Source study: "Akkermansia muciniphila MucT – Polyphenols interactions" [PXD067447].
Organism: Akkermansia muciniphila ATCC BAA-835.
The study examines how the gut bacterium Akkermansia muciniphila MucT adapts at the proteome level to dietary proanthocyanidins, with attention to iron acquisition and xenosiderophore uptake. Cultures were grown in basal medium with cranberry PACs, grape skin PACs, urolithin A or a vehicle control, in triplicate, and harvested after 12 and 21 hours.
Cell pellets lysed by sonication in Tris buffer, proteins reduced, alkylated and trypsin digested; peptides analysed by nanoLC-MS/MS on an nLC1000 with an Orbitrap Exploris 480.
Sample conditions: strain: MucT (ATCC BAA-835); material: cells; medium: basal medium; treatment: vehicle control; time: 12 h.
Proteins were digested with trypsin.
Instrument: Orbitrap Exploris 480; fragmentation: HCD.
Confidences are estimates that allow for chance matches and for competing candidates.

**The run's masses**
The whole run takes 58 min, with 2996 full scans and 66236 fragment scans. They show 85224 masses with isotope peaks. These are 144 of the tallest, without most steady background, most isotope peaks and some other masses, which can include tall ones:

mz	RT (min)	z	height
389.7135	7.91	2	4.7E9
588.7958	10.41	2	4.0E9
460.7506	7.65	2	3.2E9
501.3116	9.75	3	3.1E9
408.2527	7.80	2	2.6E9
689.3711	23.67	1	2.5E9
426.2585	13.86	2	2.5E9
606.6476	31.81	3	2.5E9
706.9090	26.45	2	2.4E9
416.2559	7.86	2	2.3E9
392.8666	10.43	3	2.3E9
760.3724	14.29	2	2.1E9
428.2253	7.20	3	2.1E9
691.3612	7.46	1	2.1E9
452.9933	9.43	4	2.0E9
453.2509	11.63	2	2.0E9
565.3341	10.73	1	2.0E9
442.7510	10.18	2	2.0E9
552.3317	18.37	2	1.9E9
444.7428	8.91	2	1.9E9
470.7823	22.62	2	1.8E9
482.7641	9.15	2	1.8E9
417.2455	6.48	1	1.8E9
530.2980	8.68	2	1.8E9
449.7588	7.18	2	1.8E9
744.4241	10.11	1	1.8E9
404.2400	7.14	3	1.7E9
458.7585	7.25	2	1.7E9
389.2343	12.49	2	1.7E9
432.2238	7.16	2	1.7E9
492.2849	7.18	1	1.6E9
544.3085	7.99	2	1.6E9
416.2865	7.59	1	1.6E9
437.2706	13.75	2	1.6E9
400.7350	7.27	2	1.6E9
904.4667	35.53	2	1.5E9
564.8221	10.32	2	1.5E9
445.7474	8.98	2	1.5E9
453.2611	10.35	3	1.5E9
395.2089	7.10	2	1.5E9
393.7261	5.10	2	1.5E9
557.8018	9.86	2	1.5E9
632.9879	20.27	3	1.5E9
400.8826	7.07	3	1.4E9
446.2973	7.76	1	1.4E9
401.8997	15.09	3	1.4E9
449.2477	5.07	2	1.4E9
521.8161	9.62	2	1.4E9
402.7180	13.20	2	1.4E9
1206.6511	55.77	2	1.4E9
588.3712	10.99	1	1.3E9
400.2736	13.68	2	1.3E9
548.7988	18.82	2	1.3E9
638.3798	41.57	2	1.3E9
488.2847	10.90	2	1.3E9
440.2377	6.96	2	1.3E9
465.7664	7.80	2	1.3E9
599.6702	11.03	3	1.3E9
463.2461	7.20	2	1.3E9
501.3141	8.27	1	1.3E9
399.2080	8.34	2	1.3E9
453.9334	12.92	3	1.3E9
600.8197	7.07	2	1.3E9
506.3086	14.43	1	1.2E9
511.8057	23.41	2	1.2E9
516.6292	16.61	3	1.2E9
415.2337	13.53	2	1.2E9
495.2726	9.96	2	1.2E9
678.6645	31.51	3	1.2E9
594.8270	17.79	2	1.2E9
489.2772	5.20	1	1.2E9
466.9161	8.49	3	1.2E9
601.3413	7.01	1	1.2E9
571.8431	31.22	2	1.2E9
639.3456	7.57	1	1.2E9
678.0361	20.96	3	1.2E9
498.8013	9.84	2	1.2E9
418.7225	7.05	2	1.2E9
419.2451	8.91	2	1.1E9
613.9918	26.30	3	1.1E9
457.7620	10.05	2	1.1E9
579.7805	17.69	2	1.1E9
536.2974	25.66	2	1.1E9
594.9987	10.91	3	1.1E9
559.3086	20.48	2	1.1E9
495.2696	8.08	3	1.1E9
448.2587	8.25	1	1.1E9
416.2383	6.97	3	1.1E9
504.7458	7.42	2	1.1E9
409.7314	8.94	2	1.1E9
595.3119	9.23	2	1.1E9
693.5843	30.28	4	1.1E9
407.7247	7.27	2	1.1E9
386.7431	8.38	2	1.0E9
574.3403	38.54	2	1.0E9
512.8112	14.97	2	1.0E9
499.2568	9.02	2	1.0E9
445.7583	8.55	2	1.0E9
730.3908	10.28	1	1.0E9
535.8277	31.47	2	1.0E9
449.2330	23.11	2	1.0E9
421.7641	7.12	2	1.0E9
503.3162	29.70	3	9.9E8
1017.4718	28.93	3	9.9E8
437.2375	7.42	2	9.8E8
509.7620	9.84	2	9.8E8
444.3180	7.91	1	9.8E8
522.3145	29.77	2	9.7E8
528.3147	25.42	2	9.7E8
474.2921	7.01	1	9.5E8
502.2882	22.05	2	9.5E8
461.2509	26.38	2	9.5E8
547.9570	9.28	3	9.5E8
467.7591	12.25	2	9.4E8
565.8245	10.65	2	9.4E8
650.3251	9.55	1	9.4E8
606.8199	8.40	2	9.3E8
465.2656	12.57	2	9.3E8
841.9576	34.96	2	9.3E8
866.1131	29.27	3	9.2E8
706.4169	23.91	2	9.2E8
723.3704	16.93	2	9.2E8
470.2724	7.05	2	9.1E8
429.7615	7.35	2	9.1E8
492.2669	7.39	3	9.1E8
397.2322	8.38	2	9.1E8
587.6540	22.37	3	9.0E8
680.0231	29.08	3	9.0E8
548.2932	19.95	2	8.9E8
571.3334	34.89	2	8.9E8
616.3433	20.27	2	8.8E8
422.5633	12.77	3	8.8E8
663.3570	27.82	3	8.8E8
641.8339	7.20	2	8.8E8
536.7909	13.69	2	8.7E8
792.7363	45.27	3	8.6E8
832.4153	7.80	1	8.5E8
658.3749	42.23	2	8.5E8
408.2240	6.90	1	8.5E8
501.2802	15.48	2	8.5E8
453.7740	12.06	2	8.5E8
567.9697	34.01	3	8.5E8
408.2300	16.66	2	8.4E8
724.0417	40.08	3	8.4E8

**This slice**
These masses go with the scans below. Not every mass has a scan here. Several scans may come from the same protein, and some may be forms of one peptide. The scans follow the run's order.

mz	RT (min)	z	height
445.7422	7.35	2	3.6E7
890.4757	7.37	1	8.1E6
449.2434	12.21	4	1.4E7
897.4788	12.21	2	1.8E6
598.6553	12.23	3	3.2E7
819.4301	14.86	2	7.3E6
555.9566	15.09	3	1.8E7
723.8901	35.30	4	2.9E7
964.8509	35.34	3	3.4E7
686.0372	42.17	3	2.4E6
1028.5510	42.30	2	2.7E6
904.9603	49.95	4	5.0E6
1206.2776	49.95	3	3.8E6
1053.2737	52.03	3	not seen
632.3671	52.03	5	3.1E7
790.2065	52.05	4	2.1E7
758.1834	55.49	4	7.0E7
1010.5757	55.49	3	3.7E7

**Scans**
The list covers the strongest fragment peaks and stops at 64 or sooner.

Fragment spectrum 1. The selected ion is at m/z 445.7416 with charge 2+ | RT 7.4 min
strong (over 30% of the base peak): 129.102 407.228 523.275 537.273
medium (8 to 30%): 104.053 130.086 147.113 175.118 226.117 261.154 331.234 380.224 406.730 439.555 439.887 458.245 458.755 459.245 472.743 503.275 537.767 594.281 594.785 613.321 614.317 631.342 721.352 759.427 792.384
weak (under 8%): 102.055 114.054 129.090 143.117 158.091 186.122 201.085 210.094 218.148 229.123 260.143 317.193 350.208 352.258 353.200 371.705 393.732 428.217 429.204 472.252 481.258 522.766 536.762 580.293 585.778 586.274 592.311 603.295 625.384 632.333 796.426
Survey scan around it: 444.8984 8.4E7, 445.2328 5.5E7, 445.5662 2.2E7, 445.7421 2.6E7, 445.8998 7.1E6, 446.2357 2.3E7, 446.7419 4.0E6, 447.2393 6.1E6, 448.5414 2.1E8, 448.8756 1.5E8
Proposed peptide: MKQGDIAK
Posterior probability: 99%
Ion assignments: Imm-M (104.053), y1-H2O (129.102), y1-NH3 (130.086), y1 (147.113), y2 (218.148), b2 (260.143), y3 (331.234), y7-NH3++ (371.705), y7++ (380.224), y5 (503.275), y6-H2O (613.321), y6-NH3 (614.317), y6 (631.342), y7 (759.427)

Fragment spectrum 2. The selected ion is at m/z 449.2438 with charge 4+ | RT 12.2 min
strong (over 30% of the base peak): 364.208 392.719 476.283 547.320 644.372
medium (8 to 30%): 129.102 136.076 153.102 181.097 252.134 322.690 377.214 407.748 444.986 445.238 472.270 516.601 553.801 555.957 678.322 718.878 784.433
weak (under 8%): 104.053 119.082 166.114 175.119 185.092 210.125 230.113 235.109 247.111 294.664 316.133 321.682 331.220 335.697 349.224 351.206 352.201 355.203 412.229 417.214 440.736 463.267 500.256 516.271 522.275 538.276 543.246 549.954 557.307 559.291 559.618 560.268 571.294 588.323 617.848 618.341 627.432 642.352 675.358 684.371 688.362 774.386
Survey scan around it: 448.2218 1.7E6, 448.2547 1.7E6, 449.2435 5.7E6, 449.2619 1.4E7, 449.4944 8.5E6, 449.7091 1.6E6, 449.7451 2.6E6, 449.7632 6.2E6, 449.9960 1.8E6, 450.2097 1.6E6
Proposed peptide: KTQSDKYELIAGERR
Posterior probability: 99%
Ion assignments: Imm-Y (136.076), y2++ (166.114), y1 (175.119), y5++ (294.664), y2 (331.220), y6++ (351.206), y7++ (407.748), b7-H2O++ (417.214), prec-NH3++++ (444.986), b4 (445.238), y8-H2O++ (463.267), y8++ (472.270), y4-NH3 (500.256), y13+++ (522.275), b9-H2O++ (538.276), b5-NH3 (543.246), y9++ (553.801), y14+++ (555.957), b5 (560.268), y5-NH3 (571.294), y5 (588.323), y10++ (617.848), y11++ (675.358), b6 (688.362), y12++ (718.878)

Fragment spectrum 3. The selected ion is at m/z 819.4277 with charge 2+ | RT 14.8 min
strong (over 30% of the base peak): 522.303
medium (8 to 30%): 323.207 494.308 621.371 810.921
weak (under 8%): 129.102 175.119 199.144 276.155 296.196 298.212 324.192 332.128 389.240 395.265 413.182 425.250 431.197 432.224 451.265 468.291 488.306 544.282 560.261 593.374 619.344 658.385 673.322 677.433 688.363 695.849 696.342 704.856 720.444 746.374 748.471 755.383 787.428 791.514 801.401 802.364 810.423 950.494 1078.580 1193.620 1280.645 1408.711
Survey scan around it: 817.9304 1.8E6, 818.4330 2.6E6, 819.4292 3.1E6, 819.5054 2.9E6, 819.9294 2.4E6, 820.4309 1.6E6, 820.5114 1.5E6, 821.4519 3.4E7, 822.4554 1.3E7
Against scan 2, the neutral mass is about 156.11 Da lighter. Recurring here: that scan's b5, b6 and y1. Moved by the same mass: that scan's y5 to 432.224 (y4 here).
Proposed peptide: KTQSDKYELIAGER
Posterior probability: 99%
Ion assignments: y1 (175.119), y4 (432.224), b5 (560.261), y6 (658.385), b6 (688.363), y12-H2O++ (695.849), y12-NH3++ (696.342), y12++ (704.856), y13-H2O++ (746.374), y13++ (755.383), y7 (787.428), prec-H2O++ (810.423), prec-NH3++ (810.921), y8 (950.494), y9 (1078.580), y10 (1193.620), y11 (1280.645), y12 (1408.711)

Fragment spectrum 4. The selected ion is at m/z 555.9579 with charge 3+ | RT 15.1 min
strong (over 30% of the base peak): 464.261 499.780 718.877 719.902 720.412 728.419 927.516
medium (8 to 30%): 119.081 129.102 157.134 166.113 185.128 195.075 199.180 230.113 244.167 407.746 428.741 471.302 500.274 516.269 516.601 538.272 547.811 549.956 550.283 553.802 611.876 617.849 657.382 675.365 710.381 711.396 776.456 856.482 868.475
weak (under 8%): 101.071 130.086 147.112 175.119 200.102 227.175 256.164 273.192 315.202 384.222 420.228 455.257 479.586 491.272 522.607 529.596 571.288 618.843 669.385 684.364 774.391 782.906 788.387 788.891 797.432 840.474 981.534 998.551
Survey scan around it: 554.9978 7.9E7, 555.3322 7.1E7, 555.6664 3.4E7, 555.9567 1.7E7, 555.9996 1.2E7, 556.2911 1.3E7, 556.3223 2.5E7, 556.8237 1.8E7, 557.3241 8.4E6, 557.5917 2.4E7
Compared with scan 2, the neutral mass is about 128.09 Da lighter. The peaks in common include scan 2's y1, y2++, y7++, y9++, y10++, y11++ and y12++. Shifted by that mass, divided by the ion's charge: scan 2's y13+++ to 479.586 (y12+++ here).
Proposed peptide: TQSDKYELIAGERR
Posterior probability: 99%
Ion assignments: Imm-Q (101.071), y2++ (166.113), y1 (175.119), b2 (230.113), y7++ (407.746), y12+++ (479.586), prec-H2O+++ (549.956), prec-NH3+++ (550.283), y9++ (553.802), y5-NH3 (571.288), y10++ (617.849), y11++ (675.365), y12++ (718.877), y13-NH3++ (774.391), y13++ (782.906)
Probable co-eluting peptide: LAAQAWRAPK, 2+, precursor 556.32. Ions: y1 (147.112), b2 (185.128), y2 (244.167), b3 (256.164), y3 (315.202), b4 (384.222), b5 (455.257), y4 (471.302), y5 (657.382), y6 (728.419), y7 (856.482), b8 (868.475), y8 (927.516), y9 (998.551)

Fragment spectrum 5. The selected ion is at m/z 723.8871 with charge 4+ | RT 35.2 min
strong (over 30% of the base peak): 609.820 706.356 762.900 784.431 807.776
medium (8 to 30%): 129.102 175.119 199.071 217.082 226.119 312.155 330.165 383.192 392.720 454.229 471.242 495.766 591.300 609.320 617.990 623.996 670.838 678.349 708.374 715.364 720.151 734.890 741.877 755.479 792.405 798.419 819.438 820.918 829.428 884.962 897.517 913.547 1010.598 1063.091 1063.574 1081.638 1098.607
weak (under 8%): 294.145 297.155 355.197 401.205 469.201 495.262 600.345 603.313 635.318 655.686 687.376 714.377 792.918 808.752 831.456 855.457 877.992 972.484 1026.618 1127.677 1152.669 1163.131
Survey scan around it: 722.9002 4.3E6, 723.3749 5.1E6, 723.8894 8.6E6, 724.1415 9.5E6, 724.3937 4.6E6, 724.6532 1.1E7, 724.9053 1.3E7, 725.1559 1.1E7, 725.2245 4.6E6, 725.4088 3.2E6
Proposed peptide: ESLAAPQAGDVVHQLSHAAIIPSSLQPR
Posterior probability: 99%
Ion assignments: y1 (175.119), b2-H2O (199.071), b2 (217.082), internal-PQ (226.119), internal-APQ (297.155), b3-H2O (312.155), b3 (330.165), b4-H2O (383.192), y7++ (392.720), b4 (401.205), b5-H2O (454.229), y5 (600.345), y6 (687.376), y7 (784.431), y23+++ (807.776), y24+++ (831.456), y16++ (877.992), y8 (897.517), y9 (1010.598), y20++ (1063.091), y10 (1081.638), y21++ (1098.607), y11 (1152.669)

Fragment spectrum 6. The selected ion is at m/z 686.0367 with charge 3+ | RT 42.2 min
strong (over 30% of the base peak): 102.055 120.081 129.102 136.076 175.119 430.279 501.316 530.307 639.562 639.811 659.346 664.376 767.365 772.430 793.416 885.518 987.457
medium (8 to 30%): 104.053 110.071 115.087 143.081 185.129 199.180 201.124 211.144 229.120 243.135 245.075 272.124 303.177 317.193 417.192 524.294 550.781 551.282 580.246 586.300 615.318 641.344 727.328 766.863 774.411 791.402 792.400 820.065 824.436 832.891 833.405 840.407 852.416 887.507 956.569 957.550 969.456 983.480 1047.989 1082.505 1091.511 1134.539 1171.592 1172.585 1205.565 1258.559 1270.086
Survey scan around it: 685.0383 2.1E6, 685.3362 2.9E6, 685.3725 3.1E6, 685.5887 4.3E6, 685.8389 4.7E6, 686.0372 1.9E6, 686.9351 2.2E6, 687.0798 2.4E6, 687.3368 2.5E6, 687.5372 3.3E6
Proposed peptide: EASDKDVLELALIENLQR
Posterior probability: 90%
Ion assignments: a1 (102.055), y1 (175.119), y2 (303.177), y4 (530.307), b10++ (550.781), b10++ M+1 (551.282), b11++ (586.300), y5-H2O (641.344), y5 (659.346), b7-H2O (727.328), y6 (772.430), b8-H2O (840.407), y7 (885.518), y8 (956.569), b9-H2O (969.456), b9 (987.457), b11 (1171.592)
Probable co-eluting peptide: AAEVQNNQDNHHHLPLFESIDEVEYAIAAR, 5+, precursor 686.94. Ions: b2 (143.081), b3 (272.124), y3 (317.193), y4 (430.279), y5 (501.316), y6 (664.376)

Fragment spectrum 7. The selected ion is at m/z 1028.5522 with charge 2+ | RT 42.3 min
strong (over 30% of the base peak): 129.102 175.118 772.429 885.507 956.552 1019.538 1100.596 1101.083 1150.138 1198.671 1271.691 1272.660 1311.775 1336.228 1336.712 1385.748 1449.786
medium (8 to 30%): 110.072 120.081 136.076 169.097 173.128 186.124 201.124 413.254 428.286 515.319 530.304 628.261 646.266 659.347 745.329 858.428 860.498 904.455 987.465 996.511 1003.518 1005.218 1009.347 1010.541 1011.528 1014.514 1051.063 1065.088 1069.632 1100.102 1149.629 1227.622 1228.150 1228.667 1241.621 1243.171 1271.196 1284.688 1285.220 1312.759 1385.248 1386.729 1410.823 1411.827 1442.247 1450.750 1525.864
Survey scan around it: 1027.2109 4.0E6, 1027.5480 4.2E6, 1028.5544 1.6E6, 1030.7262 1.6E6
Same neutral mass as scan 6, in a different charge state and at about the same time. Recurring here: that scan's b9, y1, y4, y5, y6, y7 and y8.
Proposed peptide: EASDKDVLELALIENLQR
Posterior probability: 99%
Ion assignments: y1 (175.118), y4 (530.304), b6-H2O (628.261), b6 (646.266), y5 (659.347), b7 (745.329), y6 (772.429), b8 (858.428), y7 (885.507), y8 (956.552), b9 (987.465), prec-H2O++ (1019.538), y9 (1069.632), y10 (1198.671), b12 (1284.688), y11 (1311.775), y12 (1410.823), y12 M+1 (1411.827), y13 (1525.864)

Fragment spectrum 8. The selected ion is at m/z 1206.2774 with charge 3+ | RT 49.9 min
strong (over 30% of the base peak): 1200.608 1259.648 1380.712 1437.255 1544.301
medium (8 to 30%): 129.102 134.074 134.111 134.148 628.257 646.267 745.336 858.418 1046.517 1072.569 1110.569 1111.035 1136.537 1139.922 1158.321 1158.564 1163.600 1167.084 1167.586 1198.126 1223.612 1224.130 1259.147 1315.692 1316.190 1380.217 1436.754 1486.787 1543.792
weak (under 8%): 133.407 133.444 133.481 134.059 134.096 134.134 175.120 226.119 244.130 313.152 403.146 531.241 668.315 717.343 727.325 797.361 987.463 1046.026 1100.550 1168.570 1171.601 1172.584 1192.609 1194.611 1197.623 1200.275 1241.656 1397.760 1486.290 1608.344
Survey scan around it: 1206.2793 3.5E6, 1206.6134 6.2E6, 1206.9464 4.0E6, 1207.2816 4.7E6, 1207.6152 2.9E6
Relative to scan 7, this peptide measures about 1560.72 Da heavier. The peaks in common include that scan's b6, b7, b8, b9 and y1.
Proposed peptide: EASDKDVLELALIENLQRENLSPLEEAAGYMR
Posterior probability: 99%
Ion assignments: y1 (175.120), internal-DK (244.130), b4 (403.146), b5 (531.241), b6-H2O (628.257), b6 (646.267), y6 (668.315), y13-NH3++ (717.343), b7-H2O (727.325), b7 (745.336), y7 (797.361), b8 (858.418), b9 (987.463), y18++ (1046.026), b10 (1100.550), y29+++ (1110.569), y10 (1136.537), y20-NH3++ (1158.564), y20++ (1167.084), y20++ M+1 (1167.586), b11 (1171.601), b21++ (1197.623), b21++ M+1 (1198.126), prec-H2O+++ (1200.275), prec-NH3+++ (1200.608), y21++ (1223.612), y22++ (1259.147), y22++ M+1 (1259.648), y23++ (1315.692), y23++ M+1 (1316.190), y24++ (1380.217), b13-NH3 (1380.712), b13 (1397.760), y25++ (1436.754), y25++ M+1 (1437.255), y26++ (1486.290), y26++ M+1 (1486.787), y27++ (1543.792), y27++ M+1 (1544.301)

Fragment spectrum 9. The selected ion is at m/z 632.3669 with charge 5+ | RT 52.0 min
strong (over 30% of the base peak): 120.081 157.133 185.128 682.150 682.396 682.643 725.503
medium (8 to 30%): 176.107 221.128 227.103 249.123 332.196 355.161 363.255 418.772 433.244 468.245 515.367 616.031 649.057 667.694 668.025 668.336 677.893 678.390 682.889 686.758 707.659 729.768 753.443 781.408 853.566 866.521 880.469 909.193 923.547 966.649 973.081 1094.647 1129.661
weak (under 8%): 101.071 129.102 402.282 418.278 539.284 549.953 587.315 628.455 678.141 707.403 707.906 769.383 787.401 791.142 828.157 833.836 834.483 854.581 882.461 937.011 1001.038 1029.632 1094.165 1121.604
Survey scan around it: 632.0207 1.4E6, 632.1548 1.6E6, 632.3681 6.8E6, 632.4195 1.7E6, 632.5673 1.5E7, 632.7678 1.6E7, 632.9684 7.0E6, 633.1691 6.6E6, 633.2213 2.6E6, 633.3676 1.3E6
Proposed peptide: AIFTPEQLAELVDSIKEHGIIQPLIVRK
Posterior probability: 99%
Ion assignments: Imm-Q (101.071), Imm-F (120.081), y1-H2O (129.102), a2 (157.133), b2 (185.128), internal-FT-CO (221.128), internal-PE (227.103), internal-FT (249.123), b3 (332.196), internal-PEQ (355.161), y6++ (363.255), y3 (402.282), y7-NH3++ (418.772), b4 (433.244), internal-PEQL (468.245), y4 (515.367), internal-PEQLA (539.284), y16+++ (616.031), y5 (628.455), y17+++ (649.057), y18+++ (686.758), y6 (725.503), y19+++ (729.768), y20+++ (753.443), b7-H2O (769.383), b7 (787.401), y21+++ (791.142), y22+++ (833.836), y7 (853.566), b8-H2O (882.461), y24+++ (909.193), y16++ (923.547), y8 (966.649), y17++ (973.081), y18++ (1029.632), y19++ (1094.165), y20++ (1129.661)

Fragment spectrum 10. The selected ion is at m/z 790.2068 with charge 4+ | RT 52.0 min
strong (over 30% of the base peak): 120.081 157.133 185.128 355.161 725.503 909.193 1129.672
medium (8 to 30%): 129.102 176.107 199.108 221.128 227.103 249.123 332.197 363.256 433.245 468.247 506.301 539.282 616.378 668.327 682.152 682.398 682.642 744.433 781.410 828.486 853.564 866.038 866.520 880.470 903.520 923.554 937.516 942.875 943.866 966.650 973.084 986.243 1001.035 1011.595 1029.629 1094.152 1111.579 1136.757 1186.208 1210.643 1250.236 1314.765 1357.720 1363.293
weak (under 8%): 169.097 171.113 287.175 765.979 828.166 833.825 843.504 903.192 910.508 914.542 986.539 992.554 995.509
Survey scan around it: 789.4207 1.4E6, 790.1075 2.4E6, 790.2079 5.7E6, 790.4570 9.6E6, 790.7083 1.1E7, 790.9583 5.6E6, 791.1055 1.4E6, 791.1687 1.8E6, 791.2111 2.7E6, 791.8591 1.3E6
The same neutral mass as scan 9, in a different charge state and at about the same time. Recurring here: that scan's y8, y16++, y17++, y18++, y19++, y20++, y22+++ and y24+++.
Proposed peptide: AIFTPEQLAELVDSIKEHGIIQPLIVRK
Posterior probability: 99%
Ion assignments: Imm-F (120.081), y1-H2O (129.102), a2 (157.133), internal-GI (171.113), b2 (185.128), internal-TP (199.108), internal-FT-CO (221.128), internal-PE (227.103), internal-FT (249.123), b3 (332.197), internal-PEQ (355.161), y6++ (363.256), b4 (433.245), internal-PEQL (468.247), internal-PEQLA (539.282), internal-PEQLAE (668.327), y6 (725.503), y13++ (765.979), y22+++ (833.825), y7 (853.564), y15++ (866.038), y24+++ (909.193), y16-H2O++ (914.542), y16++ (923.554), y25+++ (942.875), y8 (966.650), y17++ (973.084), y18++ (1029.629), y19++ (1094.152), y20++ (1129.672), y10 (1136.757), y21++ (1186.208), y22++ (1250.236), y23++ (1314.765), y24++ (1363.293)
Probable co-eluting peptide: AFLELDHVSVVFPAVQGLLSAR, 3+, precursor 790.11. Ions: y6 (616.378), y7 (744.433), y8 (843.504), y10 (1011.595), b10 (1111.579), b11 (1210.643), b12 (1357.720)

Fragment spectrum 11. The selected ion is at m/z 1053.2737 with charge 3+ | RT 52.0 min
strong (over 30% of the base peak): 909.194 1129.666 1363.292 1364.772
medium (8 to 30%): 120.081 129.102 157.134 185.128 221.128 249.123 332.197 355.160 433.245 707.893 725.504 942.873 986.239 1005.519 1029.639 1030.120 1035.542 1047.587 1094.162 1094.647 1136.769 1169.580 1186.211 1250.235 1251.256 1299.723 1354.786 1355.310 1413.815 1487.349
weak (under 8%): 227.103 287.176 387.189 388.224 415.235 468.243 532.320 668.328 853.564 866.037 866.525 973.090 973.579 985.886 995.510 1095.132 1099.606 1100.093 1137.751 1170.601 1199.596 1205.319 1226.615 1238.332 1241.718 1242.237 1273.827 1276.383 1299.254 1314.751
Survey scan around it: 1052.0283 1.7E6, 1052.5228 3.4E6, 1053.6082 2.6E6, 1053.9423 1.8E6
The same neutral mass as scan 9, in a different charge state and at about the same time. Shared peaks include that scan's b3, b4, y6, y7, y17++, y18++, y19++ and y20++.
Proposed peptide: AIFTPEQLAELVDSIKEHGIIQPLIVRK
Posterior probability: 99%
Ion assignments: Imm-F (120.081), y1-H2O (129.102), a2 (157.134), b2 (185.128), internal-FT-CO (221.128), internal-PE (227.103), internal-FT (249.123), b3 (332.197), internal-PEQ (355.160), b4-H2O (415.235), b4 (433.245), internal-PEQL (468.243), internal-PEQLAE (668.328), y6 (725.504), y7 (853.564), y15++ (866.037), y25+++ (942.873), y17++ (973.090), y18++ (1029.639), prec-NH3+++ (1047.587), y19++ (1094.162), y20++ (1129.666), y10 (1136.769), y21++ (1186.211), y22-NH3++ (1241.718), y22++ (1250.235), y11 (1273.827), y23++ (1314.751), y24-NH3++ (1354.786), y24++ (1363.292), y25++ (1413.815), y26++ (1487.349)

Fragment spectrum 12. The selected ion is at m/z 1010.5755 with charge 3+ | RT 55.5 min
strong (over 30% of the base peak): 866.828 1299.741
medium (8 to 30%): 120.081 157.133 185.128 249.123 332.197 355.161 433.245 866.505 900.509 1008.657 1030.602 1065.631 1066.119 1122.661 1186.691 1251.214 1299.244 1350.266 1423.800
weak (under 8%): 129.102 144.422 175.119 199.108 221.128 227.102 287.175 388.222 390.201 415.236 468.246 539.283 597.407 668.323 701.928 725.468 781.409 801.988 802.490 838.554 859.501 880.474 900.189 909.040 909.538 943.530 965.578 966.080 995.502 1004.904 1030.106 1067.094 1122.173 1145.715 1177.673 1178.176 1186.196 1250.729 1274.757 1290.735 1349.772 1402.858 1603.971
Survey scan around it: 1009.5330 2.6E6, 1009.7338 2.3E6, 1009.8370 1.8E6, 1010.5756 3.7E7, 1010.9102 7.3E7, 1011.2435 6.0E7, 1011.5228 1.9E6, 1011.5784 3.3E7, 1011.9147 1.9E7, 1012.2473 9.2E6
Relative to scan 10, the neutral mass is about 128.09 Da lighter. Recurring here: scan 10's b2, b3 and b4. Moved by the same mass, divided by the ion's charge: that scan's y6 to 597.407 (y5 here), y7 to 725.468 (y6 here), y8 to 838.554 (y7 here), y10 to 1008.657 (y9 here), y13++ to 701.928 (y12++ here).
Proposed peptide: AIFTPEQLAELVDSIKEHGIIQPLIVR
Posterior probability: 99%
Ion assignments: Imm-F (120.081), a2 (157.133), y1 (175.119), b2 (185.128), internal-TP (199.108), internal-FT-CO (221.128), internal-PE (227.102), internal-FT (249.123), b3 (332.197), internal-PEQ (355.161), b4-H2O (415.236), b4 (433.245), internal-PEQL (468.246), internal-PEQLA (539.283), y5 (597.407), internal-PEQLAE (668.323), y12++ (701.928), y6 (725.468), y14++ (801.988), y14++ M+1 (802.490), y7 (838.554), y15++ (859.501), y16-NH3++ (900.509), y16++ (909.040), y16++ M+1 (909.538), y17++ (965.578), y17++ M+1 (966.080), prec-NH3+++ (1004.904), y9 (1008.657), y18++ (1030.106), y18++ M+1 (1030.602), y19++ (1065.631), y20++ (1122.173), y10 (1145.715), y21-NH3++ (1177.673), y21-NH3++ M+1 (1178.176), y21++ (1186.196), y22++ (1250.729), y11 (1274.757), y23-NH3++ (1290.735), y23++ (1299.244), y24++ (1349.772), y12 (1402.858)

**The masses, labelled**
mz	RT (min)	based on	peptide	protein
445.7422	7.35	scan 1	MKQGDIAK	ParB-like partition protein (B2ULT3)
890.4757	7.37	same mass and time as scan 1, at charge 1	MKQGDIAK	ParB-like partition protein (B2ULT3)
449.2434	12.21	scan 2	KTQSDKYELIAGERR	ParB-like partition protein (B2ULT3)
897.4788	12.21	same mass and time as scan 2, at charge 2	KTQSDKYELIAGERR	ParB-like partition protein (B2ULT3)
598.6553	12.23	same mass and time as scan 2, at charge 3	KTQSDKYELIAGERR	ParB-like partition protein (B2ULT3)
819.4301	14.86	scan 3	KTQSDKYELIAGER	ParB-like partition protein (B2ULT3)
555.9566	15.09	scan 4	TQSDKYELIAGERR	ParB-like partition protein (B2ULT3)
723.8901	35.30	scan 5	ESLAAPQAGDVVHQLSHAAIIPSSLQPR	ParB-like partition protein (B2ULT3)
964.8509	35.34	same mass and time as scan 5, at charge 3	ESLAAPQAGDVVHQLSHAAIIPSSLQPR	ParB-like partition protein (B2ULT3)
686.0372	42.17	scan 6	EASDKDVLELALIENLQR	ParB-like partition protein (B2ULT3)
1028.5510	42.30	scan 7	EASDKDVLELALIENLQR	ParB-like partition protein (B2ULT3)
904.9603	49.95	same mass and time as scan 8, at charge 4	EASDKDVLELALIENLQRENLSPLEEAAGYMR	ParB-like partition protein (B2ULT3)
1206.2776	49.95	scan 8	EASDKDVLELALIENLQRENLSPLEEAAGYMR	ParB-like partition protein (B2ULT3)
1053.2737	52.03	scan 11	AIFTPEQLAELVDSIKEHGIIQPLIVRK	ParB-like partition protein (B2ULT3)
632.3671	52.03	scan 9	AIFTPEQLAELVDSIKEHGIIQPLIVRK	ParB-like partition protein (B2ULT3)
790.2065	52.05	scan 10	AIFTPEQLAELVDSIKEHGIIQPLIVRK	ParB-like partition protein (B2ULT3)
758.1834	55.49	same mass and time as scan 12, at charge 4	AIFTPEQLAELVDSIKEHGIIQPLIVR	ParB-like partition protein (B2ULT3)
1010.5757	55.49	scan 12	AIFTPEQLAELVDSIKEHGIIQPLIVR	ParB-like partition protein (B2ULT3)

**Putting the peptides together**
- Scans 1, 2, 3, 4, 5, 6, 7, 8, 9, 10, 11 and 12: 9 peptides of ParB-like partition protein (Amuc_0133, B2ULT3). These scans cover residues 21-90, 108-139 and 146-153 of its 294 residues.